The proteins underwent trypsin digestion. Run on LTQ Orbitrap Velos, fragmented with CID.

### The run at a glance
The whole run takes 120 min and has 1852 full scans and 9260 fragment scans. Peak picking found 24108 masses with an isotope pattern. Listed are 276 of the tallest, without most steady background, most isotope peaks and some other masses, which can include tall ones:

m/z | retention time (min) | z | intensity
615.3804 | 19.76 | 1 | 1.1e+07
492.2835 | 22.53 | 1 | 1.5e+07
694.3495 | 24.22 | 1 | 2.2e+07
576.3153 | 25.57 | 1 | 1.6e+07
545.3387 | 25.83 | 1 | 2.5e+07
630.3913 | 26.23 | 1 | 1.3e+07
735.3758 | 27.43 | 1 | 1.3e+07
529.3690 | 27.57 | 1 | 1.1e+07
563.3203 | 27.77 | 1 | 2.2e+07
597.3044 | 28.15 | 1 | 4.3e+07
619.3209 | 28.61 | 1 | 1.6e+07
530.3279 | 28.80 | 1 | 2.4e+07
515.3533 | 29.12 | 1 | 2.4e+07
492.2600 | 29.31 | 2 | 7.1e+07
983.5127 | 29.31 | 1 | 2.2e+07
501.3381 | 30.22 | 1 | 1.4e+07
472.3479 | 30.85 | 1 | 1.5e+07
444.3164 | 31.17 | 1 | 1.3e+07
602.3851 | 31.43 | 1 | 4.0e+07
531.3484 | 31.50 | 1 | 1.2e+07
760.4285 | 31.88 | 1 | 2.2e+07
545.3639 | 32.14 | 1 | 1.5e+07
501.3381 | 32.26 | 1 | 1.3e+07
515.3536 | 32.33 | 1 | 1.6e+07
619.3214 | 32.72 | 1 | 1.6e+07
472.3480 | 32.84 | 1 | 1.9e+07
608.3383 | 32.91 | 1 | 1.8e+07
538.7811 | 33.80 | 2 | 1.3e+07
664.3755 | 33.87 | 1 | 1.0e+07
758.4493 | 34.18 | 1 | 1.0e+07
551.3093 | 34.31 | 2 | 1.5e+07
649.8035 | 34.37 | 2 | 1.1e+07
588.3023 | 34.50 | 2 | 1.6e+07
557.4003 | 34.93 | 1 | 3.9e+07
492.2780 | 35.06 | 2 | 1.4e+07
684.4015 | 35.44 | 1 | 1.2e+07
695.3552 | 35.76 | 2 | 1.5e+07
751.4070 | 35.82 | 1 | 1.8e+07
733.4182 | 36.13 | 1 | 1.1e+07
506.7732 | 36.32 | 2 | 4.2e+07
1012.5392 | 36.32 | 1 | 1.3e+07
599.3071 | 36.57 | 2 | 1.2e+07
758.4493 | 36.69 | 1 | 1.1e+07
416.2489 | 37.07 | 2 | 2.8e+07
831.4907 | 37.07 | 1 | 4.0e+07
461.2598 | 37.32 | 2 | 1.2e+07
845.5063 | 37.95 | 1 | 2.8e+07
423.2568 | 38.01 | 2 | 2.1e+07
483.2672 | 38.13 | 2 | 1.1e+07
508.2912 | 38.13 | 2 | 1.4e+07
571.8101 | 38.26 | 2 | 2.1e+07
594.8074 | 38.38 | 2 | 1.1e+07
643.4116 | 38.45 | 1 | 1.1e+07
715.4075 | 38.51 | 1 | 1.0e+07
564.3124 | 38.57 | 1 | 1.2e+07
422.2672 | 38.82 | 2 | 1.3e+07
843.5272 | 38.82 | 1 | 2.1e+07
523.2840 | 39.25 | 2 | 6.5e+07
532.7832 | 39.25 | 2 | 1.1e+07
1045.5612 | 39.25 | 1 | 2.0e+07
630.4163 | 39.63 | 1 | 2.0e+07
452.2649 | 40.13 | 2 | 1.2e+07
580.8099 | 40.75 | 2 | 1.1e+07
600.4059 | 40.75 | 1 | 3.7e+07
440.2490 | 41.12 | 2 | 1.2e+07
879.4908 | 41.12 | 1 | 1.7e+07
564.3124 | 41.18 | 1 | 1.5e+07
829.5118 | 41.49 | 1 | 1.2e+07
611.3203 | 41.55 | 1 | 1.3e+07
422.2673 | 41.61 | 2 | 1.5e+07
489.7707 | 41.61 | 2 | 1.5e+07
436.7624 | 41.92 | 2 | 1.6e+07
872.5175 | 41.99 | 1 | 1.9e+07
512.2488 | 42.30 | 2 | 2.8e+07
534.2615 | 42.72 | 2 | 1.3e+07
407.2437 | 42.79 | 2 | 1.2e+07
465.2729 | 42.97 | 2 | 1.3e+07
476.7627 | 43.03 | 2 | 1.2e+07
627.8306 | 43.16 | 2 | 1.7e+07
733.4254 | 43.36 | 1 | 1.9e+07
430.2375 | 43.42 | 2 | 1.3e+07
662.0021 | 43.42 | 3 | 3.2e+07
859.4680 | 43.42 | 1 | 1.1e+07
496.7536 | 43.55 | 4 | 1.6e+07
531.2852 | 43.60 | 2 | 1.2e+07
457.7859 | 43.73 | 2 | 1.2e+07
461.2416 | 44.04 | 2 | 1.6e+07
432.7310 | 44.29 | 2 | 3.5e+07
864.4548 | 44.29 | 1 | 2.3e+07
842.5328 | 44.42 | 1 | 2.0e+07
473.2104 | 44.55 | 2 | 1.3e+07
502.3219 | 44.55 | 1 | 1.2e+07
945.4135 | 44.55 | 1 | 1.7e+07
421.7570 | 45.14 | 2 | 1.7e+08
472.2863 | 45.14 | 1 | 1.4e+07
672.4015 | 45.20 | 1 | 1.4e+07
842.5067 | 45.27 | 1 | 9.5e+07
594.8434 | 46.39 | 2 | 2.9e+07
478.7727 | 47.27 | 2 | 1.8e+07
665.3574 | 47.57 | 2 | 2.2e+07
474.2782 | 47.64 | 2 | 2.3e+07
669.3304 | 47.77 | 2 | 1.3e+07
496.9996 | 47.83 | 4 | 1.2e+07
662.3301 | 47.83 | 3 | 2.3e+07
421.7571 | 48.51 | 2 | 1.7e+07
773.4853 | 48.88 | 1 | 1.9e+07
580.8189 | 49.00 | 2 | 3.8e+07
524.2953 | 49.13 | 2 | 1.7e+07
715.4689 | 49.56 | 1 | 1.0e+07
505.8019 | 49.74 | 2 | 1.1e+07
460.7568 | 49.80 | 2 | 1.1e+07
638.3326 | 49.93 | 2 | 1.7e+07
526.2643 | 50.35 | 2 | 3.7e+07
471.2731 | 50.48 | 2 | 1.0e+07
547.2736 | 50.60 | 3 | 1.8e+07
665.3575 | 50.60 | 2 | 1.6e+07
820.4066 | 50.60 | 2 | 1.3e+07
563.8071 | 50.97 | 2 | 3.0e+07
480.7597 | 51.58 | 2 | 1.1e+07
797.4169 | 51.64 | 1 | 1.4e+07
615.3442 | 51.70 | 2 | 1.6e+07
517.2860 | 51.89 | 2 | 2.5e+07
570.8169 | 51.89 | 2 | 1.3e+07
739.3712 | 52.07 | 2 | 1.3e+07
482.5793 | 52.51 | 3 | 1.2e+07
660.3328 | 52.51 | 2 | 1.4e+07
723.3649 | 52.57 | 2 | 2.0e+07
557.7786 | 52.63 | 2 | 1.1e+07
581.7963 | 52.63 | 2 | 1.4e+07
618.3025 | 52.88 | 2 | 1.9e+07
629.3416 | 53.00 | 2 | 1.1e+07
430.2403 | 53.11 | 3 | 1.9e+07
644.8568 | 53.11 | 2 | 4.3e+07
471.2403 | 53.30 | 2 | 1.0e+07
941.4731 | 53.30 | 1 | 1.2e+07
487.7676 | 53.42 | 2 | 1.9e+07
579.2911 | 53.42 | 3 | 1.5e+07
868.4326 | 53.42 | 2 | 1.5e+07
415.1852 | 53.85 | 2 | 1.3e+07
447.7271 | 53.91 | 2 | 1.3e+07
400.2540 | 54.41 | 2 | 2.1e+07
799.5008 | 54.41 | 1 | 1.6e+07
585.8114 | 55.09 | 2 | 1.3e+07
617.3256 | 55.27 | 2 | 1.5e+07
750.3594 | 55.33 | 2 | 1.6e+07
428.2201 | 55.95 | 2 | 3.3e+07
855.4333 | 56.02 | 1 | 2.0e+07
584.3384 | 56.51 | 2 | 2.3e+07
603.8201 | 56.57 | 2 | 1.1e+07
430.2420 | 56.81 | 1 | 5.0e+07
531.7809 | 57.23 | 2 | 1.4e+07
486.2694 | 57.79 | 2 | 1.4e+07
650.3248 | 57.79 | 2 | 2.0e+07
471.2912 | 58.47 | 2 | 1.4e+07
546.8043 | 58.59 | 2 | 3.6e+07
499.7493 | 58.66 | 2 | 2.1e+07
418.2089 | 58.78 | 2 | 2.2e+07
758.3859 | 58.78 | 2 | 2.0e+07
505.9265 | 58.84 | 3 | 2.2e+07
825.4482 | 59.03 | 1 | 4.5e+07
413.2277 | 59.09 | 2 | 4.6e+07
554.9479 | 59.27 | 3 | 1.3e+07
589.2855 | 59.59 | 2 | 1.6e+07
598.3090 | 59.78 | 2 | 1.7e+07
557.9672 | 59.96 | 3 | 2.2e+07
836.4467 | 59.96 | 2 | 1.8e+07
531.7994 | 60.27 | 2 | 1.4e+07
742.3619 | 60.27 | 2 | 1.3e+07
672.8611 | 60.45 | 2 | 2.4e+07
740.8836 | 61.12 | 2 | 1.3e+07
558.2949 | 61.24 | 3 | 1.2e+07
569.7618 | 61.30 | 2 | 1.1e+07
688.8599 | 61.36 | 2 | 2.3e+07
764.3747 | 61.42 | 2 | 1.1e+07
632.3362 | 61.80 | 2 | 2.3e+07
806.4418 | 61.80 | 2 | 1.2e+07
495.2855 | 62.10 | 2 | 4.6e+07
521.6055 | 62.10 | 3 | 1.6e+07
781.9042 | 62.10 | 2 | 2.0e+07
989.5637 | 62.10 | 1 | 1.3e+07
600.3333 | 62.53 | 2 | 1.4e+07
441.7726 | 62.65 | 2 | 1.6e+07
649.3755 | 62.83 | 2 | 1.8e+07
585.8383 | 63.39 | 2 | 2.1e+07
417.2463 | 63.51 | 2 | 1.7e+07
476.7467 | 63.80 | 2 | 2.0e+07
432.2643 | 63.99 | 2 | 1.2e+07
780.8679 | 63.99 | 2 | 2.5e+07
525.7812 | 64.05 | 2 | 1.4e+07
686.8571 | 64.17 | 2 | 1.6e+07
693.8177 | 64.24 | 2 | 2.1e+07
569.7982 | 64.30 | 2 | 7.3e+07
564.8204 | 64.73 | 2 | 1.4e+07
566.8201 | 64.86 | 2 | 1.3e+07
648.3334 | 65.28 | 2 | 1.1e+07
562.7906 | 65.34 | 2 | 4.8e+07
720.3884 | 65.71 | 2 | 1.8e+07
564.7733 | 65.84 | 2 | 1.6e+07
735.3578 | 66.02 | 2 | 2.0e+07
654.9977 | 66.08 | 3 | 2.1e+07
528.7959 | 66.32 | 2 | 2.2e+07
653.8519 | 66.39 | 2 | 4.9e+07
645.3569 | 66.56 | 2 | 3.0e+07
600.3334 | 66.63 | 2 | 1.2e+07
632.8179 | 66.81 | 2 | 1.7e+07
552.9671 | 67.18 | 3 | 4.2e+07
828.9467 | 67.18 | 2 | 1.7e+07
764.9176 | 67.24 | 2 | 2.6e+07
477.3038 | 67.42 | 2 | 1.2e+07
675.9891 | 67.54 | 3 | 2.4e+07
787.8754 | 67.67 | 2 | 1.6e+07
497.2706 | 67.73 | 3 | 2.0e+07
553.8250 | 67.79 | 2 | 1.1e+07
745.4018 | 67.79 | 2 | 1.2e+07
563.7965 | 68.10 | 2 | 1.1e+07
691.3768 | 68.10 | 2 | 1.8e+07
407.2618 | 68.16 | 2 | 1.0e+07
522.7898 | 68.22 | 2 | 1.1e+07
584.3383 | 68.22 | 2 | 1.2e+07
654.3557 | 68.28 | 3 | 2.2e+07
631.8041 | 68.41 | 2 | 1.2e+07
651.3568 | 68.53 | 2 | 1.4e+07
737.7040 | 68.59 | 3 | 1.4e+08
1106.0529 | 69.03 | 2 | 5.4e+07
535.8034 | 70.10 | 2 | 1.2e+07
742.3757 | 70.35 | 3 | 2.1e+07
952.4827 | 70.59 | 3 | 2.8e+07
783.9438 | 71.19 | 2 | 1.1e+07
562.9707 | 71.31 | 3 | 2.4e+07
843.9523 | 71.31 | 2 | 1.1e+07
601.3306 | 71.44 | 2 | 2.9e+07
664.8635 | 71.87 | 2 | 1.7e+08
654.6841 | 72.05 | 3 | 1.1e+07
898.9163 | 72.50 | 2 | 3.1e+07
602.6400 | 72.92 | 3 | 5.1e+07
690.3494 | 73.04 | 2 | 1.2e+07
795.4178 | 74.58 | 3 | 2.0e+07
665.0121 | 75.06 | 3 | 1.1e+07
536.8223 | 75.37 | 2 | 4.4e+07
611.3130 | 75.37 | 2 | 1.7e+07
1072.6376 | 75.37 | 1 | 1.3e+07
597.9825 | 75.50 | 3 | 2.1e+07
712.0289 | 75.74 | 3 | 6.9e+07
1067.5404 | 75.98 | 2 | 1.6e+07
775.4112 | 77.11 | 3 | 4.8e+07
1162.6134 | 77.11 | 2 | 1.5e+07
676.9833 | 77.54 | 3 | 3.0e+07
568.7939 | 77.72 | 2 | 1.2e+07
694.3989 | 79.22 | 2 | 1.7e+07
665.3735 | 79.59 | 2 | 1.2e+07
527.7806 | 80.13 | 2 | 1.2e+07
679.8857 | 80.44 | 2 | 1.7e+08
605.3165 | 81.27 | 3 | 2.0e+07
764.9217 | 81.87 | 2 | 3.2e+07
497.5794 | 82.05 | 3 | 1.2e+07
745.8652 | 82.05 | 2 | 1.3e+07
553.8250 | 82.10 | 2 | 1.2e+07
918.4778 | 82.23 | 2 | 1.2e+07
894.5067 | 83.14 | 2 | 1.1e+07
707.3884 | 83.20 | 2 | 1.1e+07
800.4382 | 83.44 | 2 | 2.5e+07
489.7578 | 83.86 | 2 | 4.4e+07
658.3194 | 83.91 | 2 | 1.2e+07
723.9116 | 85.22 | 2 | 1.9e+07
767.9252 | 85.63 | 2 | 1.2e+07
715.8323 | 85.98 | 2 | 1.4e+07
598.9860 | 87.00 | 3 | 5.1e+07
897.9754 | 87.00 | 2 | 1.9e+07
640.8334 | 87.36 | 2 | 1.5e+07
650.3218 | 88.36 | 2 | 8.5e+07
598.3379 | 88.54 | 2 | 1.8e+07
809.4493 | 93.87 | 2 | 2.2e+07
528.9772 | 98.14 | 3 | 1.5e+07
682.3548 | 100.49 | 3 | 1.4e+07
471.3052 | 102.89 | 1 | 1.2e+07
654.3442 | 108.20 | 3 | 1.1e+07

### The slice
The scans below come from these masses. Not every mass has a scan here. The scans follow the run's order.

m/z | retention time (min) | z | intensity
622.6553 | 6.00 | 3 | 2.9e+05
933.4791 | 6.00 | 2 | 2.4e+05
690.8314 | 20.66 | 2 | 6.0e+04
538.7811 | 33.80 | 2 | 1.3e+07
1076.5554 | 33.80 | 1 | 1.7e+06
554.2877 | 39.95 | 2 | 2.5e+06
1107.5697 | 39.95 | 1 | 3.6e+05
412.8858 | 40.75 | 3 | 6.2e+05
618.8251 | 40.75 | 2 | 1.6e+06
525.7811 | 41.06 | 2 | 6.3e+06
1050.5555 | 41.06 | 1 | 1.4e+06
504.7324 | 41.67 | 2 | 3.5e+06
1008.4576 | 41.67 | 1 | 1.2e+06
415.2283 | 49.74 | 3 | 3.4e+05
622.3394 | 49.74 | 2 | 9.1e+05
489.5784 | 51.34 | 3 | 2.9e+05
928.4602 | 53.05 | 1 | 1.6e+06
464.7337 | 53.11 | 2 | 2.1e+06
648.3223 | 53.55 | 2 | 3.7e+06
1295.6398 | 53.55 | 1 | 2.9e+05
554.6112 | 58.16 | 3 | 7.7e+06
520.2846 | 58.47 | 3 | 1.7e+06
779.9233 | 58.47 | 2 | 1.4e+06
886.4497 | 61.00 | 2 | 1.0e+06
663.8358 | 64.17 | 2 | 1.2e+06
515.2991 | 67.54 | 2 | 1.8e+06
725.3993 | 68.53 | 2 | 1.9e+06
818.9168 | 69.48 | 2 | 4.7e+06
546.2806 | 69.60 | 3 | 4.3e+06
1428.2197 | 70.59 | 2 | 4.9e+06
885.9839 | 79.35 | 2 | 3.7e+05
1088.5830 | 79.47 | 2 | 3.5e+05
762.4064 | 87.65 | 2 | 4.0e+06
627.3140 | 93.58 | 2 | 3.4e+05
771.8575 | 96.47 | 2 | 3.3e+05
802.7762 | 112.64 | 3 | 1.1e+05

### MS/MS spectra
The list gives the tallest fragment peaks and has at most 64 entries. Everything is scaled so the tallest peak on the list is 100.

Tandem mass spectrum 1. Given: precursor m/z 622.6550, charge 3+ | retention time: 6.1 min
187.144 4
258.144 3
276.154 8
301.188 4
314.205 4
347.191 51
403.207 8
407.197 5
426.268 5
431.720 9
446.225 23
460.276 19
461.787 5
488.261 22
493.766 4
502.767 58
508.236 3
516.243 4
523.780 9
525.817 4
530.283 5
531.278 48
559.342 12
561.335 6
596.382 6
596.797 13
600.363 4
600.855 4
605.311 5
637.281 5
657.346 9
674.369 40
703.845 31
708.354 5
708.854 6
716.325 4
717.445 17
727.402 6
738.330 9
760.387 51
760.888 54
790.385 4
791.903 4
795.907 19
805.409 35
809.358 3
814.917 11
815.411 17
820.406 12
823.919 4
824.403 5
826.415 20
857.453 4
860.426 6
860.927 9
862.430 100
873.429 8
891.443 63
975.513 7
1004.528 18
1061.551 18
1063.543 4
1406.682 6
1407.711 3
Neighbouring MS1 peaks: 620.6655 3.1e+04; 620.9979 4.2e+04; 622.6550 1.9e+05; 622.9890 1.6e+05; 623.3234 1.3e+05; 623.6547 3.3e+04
Proposed sequence: TLAEELYALGMDVLAEK
Probability: 99%
Other possibilities: -
Fragment annotation:
  276.154 y2
  347.191 y3
  460.276 y4
  559.342 y5
  674.369 y6
  805.409 y7
  403.207 y7++
  862.430 y8
  431.720 y8++
  975.513 y9
  488.261 y9++
  523.780 y10++
  605.311 y11++
  826.415 y15++
  657.346 b6
  820.406 b7
  891.443 b8
  1004.528 b9
  1061.551 b10
  1406.682 b13
  258.144 y2-H2O
  596.797 y11-NH3++
  873.429 b8-H2O
  187.144 a2

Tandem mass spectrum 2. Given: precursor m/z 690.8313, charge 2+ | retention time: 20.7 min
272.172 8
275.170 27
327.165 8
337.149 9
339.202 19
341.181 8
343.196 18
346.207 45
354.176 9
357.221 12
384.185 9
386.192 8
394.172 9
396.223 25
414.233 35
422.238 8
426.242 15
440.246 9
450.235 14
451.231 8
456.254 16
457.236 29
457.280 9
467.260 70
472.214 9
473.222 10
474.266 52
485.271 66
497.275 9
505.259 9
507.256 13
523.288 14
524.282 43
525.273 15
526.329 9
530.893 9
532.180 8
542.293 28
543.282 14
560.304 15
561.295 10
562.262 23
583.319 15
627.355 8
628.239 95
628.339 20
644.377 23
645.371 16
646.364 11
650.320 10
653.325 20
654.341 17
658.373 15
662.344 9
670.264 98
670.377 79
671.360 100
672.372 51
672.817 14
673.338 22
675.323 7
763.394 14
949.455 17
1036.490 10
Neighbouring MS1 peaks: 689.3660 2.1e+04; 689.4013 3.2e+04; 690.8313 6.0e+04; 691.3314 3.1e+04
Proposed sequence: SGLSSGETTNDKGK
Probability: 90%
Other possibilities: -
Fragment annotation:
  561.295 y5
  662.344 y6
  763.394 y7
  949.455 y9
  1036.490 y10
  562.262 y11++
  543.282 y5-H2O
  327.165 b4-H2O

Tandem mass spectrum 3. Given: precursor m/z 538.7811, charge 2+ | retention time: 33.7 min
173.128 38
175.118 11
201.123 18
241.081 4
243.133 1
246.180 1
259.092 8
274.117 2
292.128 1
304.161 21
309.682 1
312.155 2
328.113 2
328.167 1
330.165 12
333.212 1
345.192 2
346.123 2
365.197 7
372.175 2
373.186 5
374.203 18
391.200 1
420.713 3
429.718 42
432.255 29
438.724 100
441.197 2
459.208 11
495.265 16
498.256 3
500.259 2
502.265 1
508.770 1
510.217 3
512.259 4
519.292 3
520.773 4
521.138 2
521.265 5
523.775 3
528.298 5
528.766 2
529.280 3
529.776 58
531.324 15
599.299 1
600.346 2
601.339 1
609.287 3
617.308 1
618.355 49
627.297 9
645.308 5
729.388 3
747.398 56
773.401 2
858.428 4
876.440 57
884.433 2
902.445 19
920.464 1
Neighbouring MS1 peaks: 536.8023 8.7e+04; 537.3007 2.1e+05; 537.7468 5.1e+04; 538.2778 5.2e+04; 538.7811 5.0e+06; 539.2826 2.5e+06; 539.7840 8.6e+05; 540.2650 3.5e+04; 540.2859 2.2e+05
Proposed sequence: SLEQ[Deamidated]SVKER
Probability: 99%
Other possibilities: -
Fragment annotation:
  175.118 y1
  304.161 y2
  432.255 y3
  531.324 y4
  618.355 y5
  309.682 y5++
  747.398 y6
  374.203 y6++
  876.440 y7
  438.724 y7++
  495.265 y8++
  201.123 b2
  330.165 b3
  459.208 b4
  645.308 b6
  773.401 b7
  902.445 b8
  600.346 y5-H2O
  729.388 y6-H2O
  365.197 y6-H2O++
  858.428 y7-H2O
  429.718 y7-H2O++
  312.155 b3-H2O
  441.197 b4-H2O
  627.297 b6-H2O
  884.433 b8-H2O
  173.128 a2
  529.776 precursor-H2O++
  241.081 int. EQ[Deamidated]-H2O
  243.133 int. LE
  259.092 int. EQ[Deamidated]
  328.113 int. EQ[Deamidated]S-H2O
  346.123 int. EQ[Deamidated]S
  372.175 int. LEQ[Deamidated]

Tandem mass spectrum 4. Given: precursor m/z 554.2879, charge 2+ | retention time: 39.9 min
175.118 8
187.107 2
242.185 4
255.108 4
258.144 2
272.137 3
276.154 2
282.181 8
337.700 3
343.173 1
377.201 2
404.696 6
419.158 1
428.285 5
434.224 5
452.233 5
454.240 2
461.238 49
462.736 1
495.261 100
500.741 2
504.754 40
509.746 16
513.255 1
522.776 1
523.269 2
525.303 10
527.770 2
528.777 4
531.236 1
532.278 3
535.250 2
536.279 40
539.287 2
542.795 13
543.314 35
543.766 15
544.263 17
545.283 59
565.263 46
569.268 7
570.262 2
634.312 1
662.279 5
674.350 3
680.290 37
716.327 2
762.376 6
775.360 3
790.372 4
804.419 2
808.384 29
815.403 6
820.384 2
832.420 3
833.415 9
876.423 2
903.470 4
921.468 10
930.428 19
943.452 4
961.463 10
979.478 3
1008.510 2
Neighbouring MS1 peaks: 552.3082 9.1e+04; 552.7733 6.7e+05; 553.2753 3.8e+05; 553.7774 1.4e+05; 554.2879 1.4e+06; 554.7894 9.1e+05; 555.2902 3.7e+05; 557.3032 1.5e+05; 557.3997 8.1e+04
Proposed sequence: VSIKDMGTEK
Probability: 99%
Other possibilities: -
Fragment annotation:
  276.154 y2
  377.201 y3
  434.224 y4
  565.263 y5
  680.290 y6
  808.384 y7
  404.696 y7++
  921.468 y8
  461.238 y8++
  504.754 y9++
  187.107 b2
  428.285 b4
  543.314 b5
  674.350 b6
  832.420 b8
  961.463 b9
  258.144 y2-H2O
  662.279 y6-H2O
  790.372 y7-H2O
  452.233 y8-H2O++
  282.181 b3-H2O
  525.303 b5-H2O
  943.452 b9-H2O
  545.283 precursor-H2O++
  242.185 int. IK
  419.158 int. MGTE

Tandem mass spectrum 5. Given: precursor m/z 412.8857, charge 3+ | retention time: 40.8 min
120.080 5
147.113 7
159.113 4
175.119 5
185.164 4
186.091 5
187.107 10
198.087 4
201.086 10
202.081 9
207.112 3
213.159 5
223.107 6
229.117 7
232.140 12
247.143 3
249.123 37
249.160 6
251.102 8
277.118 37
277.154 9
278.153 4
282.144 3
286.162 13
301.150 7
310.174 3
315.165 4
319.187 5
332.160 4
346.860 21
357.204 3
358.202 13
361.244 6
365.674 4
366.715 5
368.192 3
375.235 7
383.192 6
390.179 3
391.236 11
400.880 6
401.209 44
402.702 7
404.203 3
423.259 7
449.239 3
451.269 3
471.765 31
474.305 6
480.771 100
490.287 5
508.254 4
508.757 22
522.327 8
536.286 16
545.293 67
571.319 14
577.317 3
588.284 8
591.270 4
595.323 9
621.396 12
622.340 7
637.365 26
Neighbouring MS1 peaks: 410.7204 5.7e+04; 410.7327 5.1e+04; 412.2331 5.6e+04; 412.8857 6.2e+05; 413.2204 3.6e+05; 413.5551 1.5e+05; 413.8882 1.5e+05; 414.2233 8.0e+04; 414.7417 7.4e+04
Proposed sequence: FEEVNKELTK
Probability: 98%
Other possibilities: -
Fragment annotation:
  147.113 y1
  361.244 y3
  490.287 y4
  366.715 y6++
  480.771 y8++
  545.293 y9++
  277.118 b2
  358.202 y6-NH3++
  471.765 y8-H2O++
  536.286 y9-H2O++
  365.674 b6-NH3++
  249.123 a2
  229.117 int. EV
  120.080 immonium F

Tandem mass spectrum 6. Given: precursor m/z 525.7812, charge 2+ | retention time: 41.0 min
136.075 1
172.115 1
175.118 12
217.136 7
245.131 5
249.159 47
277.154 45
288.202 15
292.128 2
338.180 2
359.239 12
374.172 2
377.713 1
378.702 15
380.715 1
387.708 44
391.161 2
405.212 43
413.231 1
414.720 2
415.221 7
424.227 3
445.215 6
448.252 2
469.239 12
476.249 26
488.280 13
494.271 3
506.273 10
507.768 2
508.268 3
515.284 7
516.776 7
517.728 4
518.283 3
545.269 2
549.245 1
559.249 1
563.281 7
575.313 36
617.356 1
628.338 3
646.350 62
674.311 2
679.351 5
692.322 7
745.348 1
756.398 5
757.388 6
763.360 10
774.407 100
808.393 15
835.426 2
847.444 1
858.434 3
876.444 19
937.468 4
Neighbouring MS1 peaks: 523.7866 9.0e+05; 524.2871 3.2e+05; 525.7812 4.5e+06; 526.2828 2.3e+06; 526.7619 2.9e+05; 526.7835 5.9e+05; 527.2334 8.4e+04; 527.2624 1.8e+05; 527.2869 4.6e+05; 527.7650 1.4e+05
Proposed sequence: IYQASEAIR
Probability: 99%
Other possibilities: -
Fragment annotation:
  175.118 y1
  288.202 y2
  359.239 y3
  488.280 y4
  575.313 y5
  646.350 y6
  774.407 y7
  387.708 y7++
  937.468 y8
  469.239 y8++
  277.154 b2
  405.212 b3
  476.249 b4
  563.281 b5
  692.322 b6
  763.360 b7
  876.444 b8
  628.338 y6-H2O
  756.398 y7-H2O
  757.388 y7-NH3
  378.702 y7-H2O++
  545.269 b5-H2O
  674.311 b6-H2O
  745.348 b7-H2O
  858.434 b8-H2O
  249.159 a2
  448.252 a4
  516.776 precursor-H2O++
  292.128 int. YQ
  136.075 immonium Y

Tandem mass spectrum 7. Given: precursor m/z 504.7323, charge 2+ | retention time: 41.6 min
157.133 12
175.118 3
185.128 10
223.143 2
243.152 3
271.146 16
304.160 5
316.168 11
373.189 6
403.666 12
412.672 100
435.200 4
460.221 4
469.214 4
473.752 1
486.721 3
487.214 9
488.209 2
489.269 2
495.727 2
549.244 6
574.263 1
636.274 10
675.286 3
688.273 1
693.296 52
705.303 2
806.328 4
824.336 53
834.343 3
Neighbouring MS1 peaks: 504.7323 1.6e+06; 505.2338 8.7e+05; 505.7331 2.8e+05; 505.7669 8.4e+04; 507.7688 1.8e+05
Proposed sequence: ALMGSNMQ[Deamidated]R
Probability: 99%
Other possibilities: -
Fragment annotation:
  175.118 y1
  304.160 y2
  435.200 y3
  549.244 y4
  636.274 y5
  693.296 y6
  824.336 y7
  412.672 y7++
  469.214 y8++
  185.128 b2
  316.168 b3
  373.189 b4
  460.221 b5
  574.263 b6
  705.303 b7
  834.343 b8
  675.286 y6-H2O
  806.328 y7-H2O
  403.666 y7-H2O++
  688.273 b7-NH3
  157.133 a2
  495.727 precursor-H2O++

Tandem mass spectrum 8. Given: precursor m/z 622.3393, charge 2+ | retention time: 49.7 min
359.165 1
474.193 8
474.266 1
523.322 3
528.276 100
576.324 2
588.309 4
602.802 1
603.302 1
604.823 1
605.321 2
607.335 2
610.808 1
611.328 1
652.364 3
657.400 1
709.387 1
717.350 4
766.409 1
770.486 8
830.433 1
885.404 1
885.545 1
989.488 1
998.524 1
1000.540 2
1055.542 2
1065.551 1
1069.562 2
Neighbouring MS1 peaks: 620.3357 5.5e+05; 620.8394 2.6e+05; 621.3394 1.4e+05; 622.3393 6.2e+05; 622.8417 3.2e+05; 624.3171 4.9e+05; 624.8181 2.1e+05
Proposed sequence: SRDDLQAVIAR
Probability: 90%
Other possibilities: -
Fragment annotation:
  657.400 y6
  770.486 y7
  1000.540 y9
  359.165 b3
  474.193 b4
  998.524 b9
  1069.562 b10

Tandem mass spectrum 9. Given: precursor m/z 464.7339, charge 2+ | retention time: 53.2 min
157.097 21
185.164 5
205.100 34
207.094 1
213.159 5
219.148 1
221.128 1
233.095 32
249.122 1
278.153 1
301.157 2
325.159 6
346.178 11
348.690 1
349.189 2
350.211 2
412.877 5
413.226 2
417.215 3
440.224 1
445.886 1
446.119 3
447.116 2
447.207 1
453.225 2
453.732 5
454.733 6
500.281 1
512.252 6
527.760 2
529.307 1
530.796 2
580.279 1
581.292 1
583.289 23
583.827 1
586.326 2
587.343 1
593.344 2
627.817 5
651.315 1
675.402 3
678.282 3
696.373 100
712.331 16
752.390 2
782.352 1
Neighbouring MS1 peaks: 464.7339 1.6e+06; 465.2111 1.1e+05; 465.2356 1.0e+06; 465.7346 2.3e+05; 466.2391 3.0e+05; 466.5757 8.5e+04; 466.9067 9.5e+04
Proposed sequence: TMIAYAMK
Probability: 99%
Other possibilities: -
Fragment annotation:
  278.153 y2
  349.189 y3
  512.252 y4
  583.289 y5
  696.373 y6
  348.690 y6++
  233.095 b2
  346.178 b3
  417.215 b4
  580.279 b5
  651.315 b6
  782.352 b7
  205.100 a2

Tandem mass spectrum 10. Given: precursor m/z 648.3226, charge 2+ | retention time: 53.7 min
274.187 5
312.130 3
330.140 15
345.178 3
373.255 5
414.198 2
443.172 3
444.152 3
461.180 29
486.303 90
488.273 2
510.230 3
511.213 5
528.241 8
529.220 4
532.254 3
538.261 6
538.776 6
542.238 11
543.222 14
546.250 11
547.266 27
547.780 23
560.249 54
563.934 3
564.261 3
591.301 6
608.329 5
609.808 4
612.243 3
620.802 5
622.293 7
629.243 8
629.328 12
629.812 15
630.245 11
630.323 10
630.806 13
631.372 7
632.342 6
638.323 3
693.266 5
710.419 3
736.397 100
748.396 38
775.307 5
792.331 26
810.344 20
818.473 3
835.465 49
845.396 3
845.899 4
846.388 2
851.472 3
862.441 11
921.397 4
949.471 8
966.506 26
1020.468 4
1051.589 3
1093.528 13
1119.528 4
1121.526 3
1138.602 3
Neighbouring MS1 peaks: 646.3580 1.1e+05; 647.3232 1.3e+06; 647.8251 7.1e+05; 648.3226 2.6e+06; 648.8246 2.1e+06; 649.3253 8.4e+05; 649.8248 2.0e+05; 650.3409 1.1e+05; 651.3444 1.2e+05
Proposed sequence: NSQMVSYPLTR
Probability: 99%
Other possibilities: -
Fragment annotation:
  486.303 y4
  736.397 y6
  835.465 y7
  966.506 y8
  547.780 y9++
  591.301 y10++
  330.140 b3
  461.180 b4
  560.249 b5
  810.344 b7
  1121.526 b10
  632.342 y5-NH3
  949.471 y8-NH3
  538.776 y9-H2O++
  312.130 b3-H2O
  443.172 b4-H2O
  444.152 b4-NH3
  542.238 b5-H2O
  543.222 b5-NH3
  792.331 b7-H2O
  532.254 a5
  1093.528 a10

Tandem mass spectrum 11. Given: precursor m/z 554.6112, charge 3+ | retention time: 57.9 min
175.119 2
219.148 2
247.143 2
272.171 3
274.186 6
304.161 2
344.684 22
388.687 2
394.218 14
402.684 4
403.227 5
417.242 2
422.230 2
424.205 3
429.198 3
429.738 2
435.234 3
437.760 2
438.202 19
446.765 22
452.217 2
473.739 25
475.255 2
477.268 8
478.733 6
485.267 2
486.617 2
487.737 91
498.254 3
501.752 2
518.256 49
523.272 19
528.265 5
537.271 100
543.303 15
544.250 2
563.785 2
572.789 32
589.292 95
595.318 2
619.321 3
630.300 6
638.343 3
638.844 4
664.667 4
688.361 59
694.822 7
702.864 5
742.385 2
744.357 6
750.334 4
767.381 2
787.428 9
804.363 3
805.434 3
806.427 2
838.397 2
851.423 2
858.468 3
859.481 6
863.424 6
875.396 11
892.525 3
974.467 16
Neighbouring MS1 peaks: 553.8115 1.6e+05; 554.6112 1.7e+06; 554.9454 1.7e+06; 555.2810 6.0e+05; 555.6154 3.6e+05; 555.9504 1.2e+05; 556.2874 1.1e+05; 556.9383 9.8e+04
Proposed sequence: none found

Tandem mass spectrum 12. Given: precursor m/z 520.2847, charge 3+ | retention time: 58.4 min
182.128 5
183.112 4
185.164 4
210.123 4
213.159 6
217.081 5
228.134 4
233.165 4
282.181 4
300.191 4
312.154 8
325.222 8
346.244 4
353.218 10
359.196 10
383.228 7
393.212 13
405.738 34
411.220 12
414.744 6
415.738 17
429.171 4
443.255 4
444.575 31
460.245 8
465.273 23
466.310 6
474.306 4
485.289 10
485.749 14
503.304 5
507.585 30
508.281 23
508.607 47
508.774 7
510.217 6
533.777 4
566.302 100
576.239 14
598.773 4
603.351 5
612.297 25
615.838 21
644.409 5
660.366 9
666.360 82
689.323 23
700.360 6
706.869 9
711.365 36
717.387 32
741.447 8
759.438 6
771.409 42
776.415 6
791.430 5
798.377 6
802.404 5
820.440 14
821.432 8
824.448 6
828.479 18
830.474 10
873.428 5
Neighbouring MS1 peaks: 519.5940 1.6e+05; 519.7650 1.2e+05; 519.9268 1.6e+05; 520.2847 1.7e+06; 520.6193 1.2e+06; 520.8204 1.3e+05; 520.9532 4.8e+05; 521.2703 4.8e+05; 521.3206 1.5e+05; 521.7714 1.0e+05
Proposed sequence: QVTVSDVLGNAEAKK
Probability: 99%
Other possibilities: -
Fragment annotation:
  346.244 y3
  660.366 y6
  717.387 y7
  359.196 y7++
  830.474 y8
  415.738 y8++
  465.273 y9++
  566.302 y11++
  615.838 y12++
  666.360 y13++
  444.575 y13+++
  228.134 b2
  706.869 b14++
  700.360 y7-NH3
  210.123 b2-H2O
  312.154 b3-NH3
  411.220 b4-NH3
  612.297 b6-H2O
  711.365 b7-H2O
  824.448 b8-H2O
  185.164 int. VL-CO
  213.159 int. VL
  282.181 int. VTV-H2O
  300.191 int. VTV

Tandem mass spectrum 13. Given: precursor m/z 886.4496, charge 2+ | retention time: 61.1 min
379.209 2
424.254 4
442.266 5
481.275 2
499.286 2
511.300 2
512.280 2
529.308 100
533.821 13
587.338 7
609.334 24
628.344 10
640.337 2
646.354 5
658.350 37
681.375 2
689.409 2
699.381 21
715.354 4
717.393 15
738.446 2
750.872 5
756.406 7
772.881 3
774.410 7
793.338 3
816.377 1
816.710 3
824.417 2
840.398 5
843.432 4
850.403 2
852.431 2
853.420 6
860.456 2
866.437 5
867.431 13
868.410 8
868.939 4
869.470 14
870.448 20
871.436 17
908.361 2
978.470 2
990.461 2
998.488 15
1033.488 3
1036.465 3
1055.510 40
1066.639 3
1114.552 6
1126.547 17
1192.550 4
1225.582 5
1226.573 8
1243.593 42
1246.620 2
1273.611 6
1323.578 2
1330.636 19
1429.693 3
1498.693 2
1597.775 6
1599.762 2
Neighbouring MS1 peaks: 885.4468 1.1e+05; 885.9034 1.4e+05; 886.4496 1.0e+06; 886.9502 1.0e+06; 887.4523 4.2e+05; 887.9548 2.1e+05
Proposed sequence: GTIAVGFAGNPEEPSAVR
Probability: 99%
Other possibilities: -
Fragment annotation:
  529.308 y5
  658.350 y6
  998.488 y9
  1055.510 y10
  1126.547 y11
  1273.611 y12
  1330.636 y13
  1429.693 y14
  715.354 y14++
  750.872 y15++
  442.266 b5
  499.286 b6
  646.354 b7
  717.393 b8
  774.410 b9
  1114.552 b12
  1243.593 b13
  1597.775 b17
  511.300 y5-H2O
  512.280 y5-NH3
  640.337 y6-H2O
  866.437 y8-H2O
  424.254 b5-H2O
  481.275 b6-H2O
  628.344 b7-H2O
  699.381 b8-H2O
  756.406 b9-H2O
  870.448 b10-H2O
  871.436 b10-NH3
  1225.582 b13-H2O
  1226.573 b13-NH3

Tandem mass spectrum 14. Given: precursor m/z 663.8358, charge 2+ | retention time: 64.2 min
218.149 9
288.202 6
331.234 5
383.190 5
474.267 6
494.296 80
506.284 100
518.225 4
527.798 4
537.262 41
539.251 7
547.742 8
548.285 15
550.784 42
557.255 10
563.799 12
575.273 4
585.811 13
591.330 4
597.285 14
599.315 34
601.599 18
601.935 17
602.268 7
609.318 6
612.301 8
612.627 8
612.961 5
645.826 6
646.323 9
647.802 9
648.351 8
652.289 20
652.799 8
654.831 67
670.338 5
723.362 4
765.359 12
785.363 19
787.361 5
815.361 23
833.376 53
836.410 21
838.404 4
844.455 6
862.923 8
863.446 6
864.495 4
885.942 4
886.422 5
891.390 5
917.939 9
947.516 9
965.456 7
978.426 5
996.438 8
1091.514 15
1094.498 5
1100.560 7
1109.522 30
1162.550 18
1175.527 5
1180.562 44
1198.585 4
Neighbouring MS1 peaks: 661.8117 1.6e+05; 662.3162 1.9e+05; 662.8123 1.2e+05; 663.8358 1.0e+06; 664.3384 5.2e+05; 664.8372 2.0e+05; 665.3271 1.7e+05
Proposed sequence: Q[Deamidated]ADFVRDYLAK
Probability: 98%
Other possibilities: -
Fragment annotation:
  218.149 y2
  331.234 y3
  494.296 y4
  609.318 y5
  864.495 y7
  506.284 y8++
  563.799 y9++
  599.315 y10++
  833.376 b7
  996.438 b8
  1109.522 b9
  1180.562 b10
  815.361 b7-H2O
  978.426 b8-H2O
  1091.514 b9-H2O
  1162.550 b10-H2O
  654.831 precursor-H2O++
  548.285 int. RDYL

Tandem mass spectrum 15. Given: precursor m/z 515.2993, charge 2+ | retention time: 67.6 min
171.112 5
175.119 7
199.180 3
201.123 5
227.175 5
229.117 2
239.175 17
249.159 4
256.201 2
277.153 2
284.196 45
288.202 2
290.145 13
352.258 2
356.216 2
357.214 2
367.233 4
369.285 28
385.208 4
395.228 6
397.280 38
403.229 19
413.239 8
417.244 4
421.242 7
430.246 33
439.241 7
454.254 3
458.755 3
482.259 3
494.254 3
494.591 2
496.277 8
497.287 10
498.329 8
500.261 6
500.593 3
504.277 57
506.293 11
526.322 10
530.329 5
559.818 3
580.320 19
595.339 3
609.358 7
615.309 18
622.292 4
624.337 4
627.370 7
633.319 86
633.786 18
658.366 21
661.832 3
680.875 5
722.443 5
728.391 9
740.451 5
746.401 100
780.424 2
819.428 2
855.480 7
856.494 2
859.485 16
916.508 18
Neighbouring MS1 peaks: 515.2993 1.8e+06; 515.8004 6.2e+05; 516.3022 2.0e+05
Proposed sequence: IGILETIDR
Probability: 99%
Other possibilities: -
Fragment annotation:
  175.119 y1
  290.145 y2
  403.229 y3
  504.277 y4
  633.319 y5
  746.401 y6
  859.485 y7
  430.246 y7++
  916.508 y8
  458.755 y8++
  171.112 b2
  284.196 b3
  397.280 b4
  526.322 b5
  627.370 b6
  740.451 b7
  855.480 b8
  615.309 y5-H2O
  728.391 y6-H2O
  421.242 y7-H2O++
  609.358 b6-H2O
  722.443 b7-H2O
  256.201 a3
  369.285 a4
  498.329 a5
  506.293 precursor-H2O++
  199.180 int. IL-CO
  201.123 int. ID-CO
  227.175 int. IL
  229.117 int. ID
  356.216 int. ILE
  413.239 int. GILE

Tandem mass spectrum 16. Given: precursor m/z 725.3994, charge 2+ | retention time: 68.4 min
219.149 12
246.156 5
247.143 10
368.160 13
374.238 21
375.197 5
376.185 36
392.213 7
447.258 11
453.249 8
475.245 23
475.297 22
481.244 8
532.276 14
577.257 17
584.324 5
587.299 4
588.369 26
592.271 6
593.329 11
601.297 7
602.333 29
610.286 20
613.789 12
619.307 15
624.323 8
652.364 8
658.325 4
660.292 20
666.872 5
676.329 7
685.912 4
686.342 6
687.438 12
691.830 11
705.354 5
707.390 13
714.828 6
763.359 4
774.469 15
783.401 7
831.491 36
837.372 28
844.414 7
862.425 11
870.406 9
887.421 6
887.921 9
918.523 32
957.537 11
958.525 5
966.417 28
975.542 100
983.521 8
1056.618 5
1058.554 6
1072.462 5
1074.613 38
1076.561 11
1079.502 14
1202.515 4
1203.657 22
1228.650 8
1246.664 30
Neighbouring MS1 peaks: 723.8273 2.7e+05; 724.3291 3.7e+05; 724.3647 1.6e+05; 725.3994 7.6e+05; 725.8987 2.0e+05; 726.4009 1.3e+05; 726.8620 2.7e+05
Proposed sequence: FVEVGSGSVLTGLGK
Probability: 99%
Other possibilities: -
Fragment annotation:
  374.238 y4
  588.369 y6
  687.438 y7
  774.469 y8
  831.491 y9
  918.523 y10
  975.542 y11
  1074.613 y12
  1203.657 y13
  602.333 y13++
  247.143 b2
  376.185 b3
  532.276 b5
  619.307 b6
  676.329 b7
  763.359 b8
  862.425 b9
  1076.561 b11
  1246.664 b13
  957.537 y11-H2O
  958.525 y11-NH3
  593.329 y13-H2O++
  601.297 b6-H2O
  844.414 b9-H2O
  1058.554 b11-H2O
  1228.650 b13-H2O
  219.149 a2

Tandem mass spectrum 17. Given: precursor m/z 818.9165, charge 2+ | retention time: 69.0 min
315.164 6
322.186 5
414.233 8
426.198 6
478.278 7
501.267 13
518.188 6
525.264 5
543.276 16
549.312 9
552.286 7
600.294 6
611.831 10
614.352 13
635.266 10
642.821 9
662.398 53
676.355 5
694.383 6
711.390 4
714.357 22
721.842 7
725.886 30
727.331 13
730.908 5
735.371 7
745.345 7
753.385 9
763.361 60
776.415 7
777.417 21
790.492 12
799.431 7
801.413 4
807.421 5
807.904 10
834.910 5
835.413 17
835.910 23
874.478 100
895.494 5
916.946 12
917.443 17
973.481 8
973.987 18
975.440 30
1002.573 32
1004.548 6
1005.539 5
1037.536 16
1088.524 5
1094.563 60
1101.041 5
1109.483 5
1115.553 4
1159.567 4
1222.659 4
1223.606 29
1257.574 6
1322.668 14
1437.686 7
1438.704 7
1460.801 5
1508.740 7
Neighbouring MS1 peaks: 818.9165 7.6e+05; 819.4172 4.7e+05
Proposed sequence: KADVEGYPDIAGVFR
Probability: 99%
Other possibilities: -
Fragment annotation:
  322.186 y2
  478.278 y4
  549.312 y5
  662.398 y6
  777.417 y7
  874.478 y8
  1037.536 y9
  1094.563 y10
  1223.606 y11
  1322.668 y12
  1437.686 y13
  1508.740 y14
  315.164 b3
  414.233 b4
  543.276 b5
  600.294 b6
  763.361 b7
  975.440 b9
  1088.524 b10
  1159.567 b11
  525.264 b5-H2O
  745.345 b7-H2O

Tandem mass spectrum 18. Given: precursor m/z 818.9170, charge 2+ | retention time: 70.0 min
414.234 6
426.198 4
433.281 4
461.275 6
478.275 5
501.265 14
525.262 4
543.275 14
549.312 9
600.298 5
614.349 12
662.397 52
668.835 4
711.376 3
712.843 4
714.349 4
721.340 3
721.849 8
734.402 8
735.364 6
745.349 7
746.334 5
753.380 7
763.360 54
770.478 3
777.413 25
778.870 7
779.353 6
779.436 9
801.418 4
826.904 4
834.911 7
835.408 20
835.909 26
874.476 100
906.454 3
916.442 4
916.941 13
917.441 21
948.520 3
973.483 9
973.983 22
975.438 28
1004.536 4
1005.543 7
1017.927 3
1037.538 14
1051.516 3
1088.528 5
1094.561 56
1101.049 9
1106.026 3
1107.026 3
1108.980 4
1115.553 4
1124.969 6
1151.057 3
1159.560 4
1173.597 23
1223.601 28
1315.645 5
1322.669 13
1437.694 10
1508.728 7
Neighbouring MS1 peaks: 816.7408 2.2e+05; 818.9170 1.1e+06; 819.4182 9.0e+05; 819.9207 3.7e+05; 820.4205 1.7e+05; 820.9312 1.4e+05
Same precursor as scan 17. Shared peaks include that scan's y6, y8, y9, y10, y11, y12, y13 and y14.
Proposed sequence: KADVEGYPDIAGVFR
Probability: 99%
Other possibilities: -
Fragment annotation:
  478.275 y4
  549.312 y5
  662.397 y6
  874.476 y8
  1037.538 y9
  1094.561 y10
  1223.601 y11
  1322.669 y12
  1437.694 y13
  1508.728 y14
  414.234 b4
  543.275 b5
  600.298 b6
  763.360 b7
  975.438 b9
  1088.528 b10
  1159.560 b11
  1315.645 b13
  525.262 b5-H2O
  745.349 b7-H2O
  746.334 b7-NH3
  735.364 a7

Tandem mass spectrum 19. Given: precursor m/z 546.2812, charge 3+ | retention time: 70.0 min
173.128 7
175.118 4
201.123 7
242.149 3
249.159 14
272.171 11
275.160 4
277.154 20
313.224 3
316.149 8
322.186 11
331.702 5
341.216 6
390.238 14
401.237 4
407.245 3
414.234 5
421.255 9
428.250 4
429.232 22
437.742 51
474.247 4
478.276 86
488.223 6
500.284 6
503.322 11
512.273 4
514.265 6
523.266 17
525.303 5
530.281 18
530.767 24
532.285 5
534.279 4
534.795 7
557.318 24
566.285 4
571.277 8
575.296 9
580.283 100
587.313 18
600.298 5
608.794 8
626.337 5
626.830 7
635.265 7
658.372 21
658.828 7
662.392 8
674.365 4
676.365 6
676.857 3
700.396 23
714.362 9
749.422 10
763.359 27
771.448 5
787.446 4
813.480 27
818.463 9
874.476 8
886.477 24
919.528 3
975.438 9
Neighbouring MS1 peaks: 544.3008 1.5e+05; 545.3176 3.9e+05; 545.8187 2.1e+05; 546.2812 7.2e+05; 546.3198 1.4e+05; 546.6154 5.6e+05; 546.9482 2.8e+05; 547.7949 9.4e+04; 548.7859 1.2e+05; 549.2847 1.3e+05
The same neutral mass as scan 18, in a different charge state and at about the same time. The peaks in common include scan 18's b4, b6, b7, b9, y4, y6 and y8.
Proposed sequence: KADVEGYPDIAGVFR
Probability: 99%
Other possibilities: -
Fragment annotation:
  175.118 y1
  322.186 y2
  421.255 y3
  478.276 y4
  275.160 y5++
  662.392 y6
  331.702 y6++
  874.476 y8
  437.742 y8++
  414.234 b4
  600.298 b6
  763.359 b7
  975.438 b9
  488.223 b9++
  580.283 b11++
  608.794 b12++
  532.285 y5-NH3
  429.232 y8-NH3++
  571.277 b11-H2O++
  242.149 int. IAG
  341.216 int. IAGV

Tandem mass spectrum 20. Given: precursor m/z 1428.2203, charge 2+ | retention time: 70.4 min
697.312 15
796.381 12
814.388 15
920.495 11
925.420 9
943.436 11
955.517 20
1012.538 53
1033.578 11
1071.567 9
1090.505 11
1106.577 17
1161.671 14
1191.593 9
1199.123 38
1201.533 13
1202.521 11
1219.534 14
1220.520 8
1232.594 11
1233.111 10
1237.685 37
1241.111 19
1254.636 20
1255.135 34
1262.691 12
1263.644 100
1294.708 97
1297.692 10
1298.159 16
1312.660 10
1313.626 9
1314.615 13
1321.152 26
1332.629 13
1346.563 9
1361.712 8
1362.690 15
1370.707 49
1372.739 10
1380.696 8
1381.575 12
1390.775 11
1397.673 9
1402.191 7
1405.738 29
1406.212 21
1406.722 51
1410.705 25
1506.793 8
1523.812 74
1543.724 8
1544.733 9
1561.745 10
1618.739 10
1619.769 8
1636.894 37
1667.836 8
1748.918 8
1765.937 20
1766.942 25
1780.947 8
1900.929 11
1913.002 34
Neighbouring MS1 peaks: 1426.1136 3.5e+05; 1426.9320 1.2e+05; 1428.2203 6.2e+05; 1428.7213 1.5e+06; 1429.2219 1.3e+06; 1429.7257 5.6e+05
Proposed sequence: unknown

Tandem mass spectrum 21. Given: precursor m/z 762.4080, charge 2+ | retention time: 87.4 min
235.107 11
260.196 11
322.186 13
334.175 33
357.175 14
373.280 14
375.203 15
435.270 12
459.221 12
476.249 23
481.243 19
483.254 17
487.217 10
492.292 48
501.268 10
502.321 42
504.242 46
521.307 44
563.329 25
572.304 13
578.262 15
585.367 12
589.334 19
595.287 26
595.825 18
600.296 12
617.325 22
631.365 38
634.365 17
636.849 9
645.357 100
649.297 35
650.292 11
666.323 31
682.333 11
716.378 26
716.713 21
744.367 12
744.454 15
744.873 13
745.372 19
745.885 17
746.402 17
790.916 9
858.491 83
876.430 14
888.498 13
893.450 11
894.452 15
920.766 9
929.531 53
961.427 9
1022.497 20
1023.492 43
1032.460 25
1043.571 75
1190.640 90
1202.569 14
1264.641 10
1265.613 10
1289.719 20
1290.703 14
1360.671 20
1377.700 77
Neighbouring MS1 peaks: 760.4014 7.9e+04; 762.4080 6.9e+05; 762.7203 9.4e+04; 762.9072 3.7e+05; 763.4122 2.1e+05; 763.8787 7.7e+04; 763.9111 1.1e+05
Proposed sequence: AYVFNANLEELIK
Probability: 99%
Other possibilities: -
Fragment annotation:
  260.196 y2
  373.280 y3
  502.321 y4
  631.365 y5
  744.454 y6
  858.491 y7
  929.531 y8
  1043.571 y9
  1190.640 y10
  595.825 y10++
  1289.719 y11
  645.357 y11++
  235.107 b2
  334.175 b3
  481.243 b4
  595.287 b5
  666.323 b6
  893.450 b8
  1022.497 b9
  1377.700 b12
  636.849 y11-NH3++
  578.262 b5-NH3
  649.297 b6-NH3
  876.430 b8-NH3
  1360.671 b12-NH3
  357.175 int. NLE

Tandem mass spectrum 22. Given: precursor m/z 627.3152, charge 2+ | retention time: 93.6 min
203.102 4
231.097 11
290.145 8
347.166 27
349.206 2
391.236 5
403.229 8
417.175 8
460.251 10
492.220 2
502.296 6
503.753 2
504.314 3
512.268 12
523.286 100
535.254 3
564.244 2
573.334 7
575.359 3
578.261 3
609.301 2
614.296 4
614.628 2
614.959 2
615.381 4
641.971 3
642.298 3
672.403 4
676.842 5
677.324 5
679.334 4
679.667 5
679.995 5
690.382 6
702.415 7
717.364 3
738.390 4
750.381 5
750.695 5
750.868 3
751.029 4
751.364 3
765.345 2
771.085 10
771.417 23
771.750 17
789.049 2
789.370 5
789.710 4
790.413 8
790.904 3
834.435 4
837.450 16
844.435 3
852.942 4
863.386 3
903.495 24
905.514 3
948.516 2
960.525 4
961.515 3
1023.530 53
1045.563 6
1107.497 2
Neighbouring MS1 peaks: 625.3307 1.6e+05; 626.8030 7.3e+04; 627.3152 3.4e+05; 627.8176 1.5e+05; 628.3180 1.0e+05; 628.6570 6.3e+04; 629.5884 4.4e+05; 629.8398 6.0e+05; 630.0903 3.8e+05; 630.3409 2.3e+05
Proposed sequence: TEWFDALMLK
Probability: 99%
Other possibilities: -
Fragment annotation:
  391.236 y3
  504.314 y4
  575.359 y5
  690.382 y6
  837.450 y7
  1023.530 y8
  512.268 y8++
  231.097 b2
  417.175 b3
  564.244 b4
  863.386 b7
  503.753 y8-NH3++
  203.102 a2

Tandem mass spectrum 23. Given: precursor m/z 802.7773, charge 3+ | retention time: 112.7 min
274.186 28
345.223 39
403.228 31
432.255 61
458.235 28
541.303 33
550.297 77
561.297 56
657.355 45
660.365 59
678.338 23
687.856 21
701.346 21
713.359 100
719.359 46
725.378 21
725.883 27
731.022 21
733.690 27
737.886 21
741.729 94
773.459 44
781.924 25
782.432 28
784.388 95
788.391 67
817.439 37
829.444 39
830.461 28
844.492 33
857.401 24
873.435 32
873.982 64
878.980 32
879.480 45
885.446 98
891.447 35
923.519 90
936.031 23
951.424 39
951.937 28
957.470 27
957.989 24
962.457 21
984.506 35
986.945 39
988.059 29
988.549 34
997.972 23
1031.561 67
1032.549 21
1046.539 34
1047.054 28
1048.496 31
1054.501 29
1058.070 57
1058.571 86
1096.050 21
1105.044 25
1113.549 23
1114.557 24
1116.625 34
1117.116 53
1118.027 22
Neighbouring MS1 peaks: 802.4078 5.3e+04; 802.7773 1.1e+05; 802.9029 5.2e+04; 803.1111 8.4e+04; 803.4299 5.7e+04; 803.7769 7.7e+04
Proposed sequence: LAGQSSLPGLADPELLAIVESAVR
Probability: 90%
Other possibilities: -
Fragment annotation:
  274.186 y2
  345.223 y3
  432.255 y4
  561.297 y5
  660.365 y6
  844.492 y8
  657.355 b7
  923.519 y18-NH3++

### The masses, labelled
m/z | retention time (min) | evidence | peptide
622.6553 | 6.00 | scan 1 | TLAEELYALGMDVLAEK
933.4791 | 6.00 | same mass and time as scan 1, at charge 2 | TLAEELYALGMDVLAEK
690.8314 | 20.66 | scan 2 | SGLSSGETTNDKGK
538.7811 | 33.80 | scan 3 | SLEQ[Deamidated]SVKER
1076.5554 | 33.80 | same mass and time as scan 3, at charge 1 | SLEQ[Deamidated]SVKER
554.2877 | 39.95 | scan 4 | VSIKDMGTEK
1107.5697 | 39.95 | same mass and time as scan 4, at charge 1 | VSIKDMGTEK
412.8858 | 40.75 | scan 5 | FEEVNKELTK
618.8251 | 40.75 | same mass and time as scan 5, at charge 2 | FEEVNKELTK
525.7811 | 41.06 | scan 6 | IYQASEAIR
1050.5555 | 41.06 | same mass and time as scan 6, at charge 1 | IYQASEAIR
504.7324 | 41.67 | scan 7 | ALMGSNMQ[Deamidated]R
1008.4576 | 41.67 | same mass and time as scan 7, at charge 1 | ALMGSNMQ[Deamidated]R
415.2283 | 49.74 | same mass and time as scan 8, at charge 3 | SRDDLQAVIAR
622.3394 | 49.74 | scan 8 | SRDDLQAVIAR
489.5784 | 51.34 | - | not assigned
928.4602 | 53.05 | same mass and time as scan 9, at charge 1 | TMIAYAMK
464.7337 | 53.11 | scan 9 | TMIAYAMK
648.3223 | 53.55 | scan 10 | NSQMVSYPLTR
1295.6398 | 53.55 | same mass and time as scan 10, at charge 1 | NSQMVSYPLTR
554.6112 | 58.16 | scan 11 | not assigned
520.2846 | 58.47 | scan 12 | QVTVSDVLGNAEAKK
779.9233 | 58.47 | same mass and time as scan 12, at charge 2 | QVTVSDVLGNAEAKK
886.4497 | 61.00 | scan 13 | GTIAVGFAGNPEEPSAVR
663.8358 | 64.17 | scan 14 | Q[Deamidated]ADFVRDYLAK
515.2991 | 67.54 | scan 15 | IGILETIDR
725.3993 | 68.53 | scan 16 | FVEVGSGSVLTGLGK
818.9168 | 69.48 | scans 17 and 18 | KADVEGYPDIAGVFR
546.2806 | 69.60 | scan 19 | KADVEGYPDIAGVFR
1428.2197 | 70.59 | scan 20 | not assigned
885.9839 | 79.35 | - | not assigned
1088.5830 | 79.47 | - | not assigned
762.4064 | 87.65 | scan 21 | AYVFNANLEELIK
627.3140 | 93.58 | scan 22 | TEWFDALMLK
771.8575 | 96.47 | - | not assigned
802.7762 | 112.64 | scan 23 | LAGQSSLPGLADPELLAIVESAVR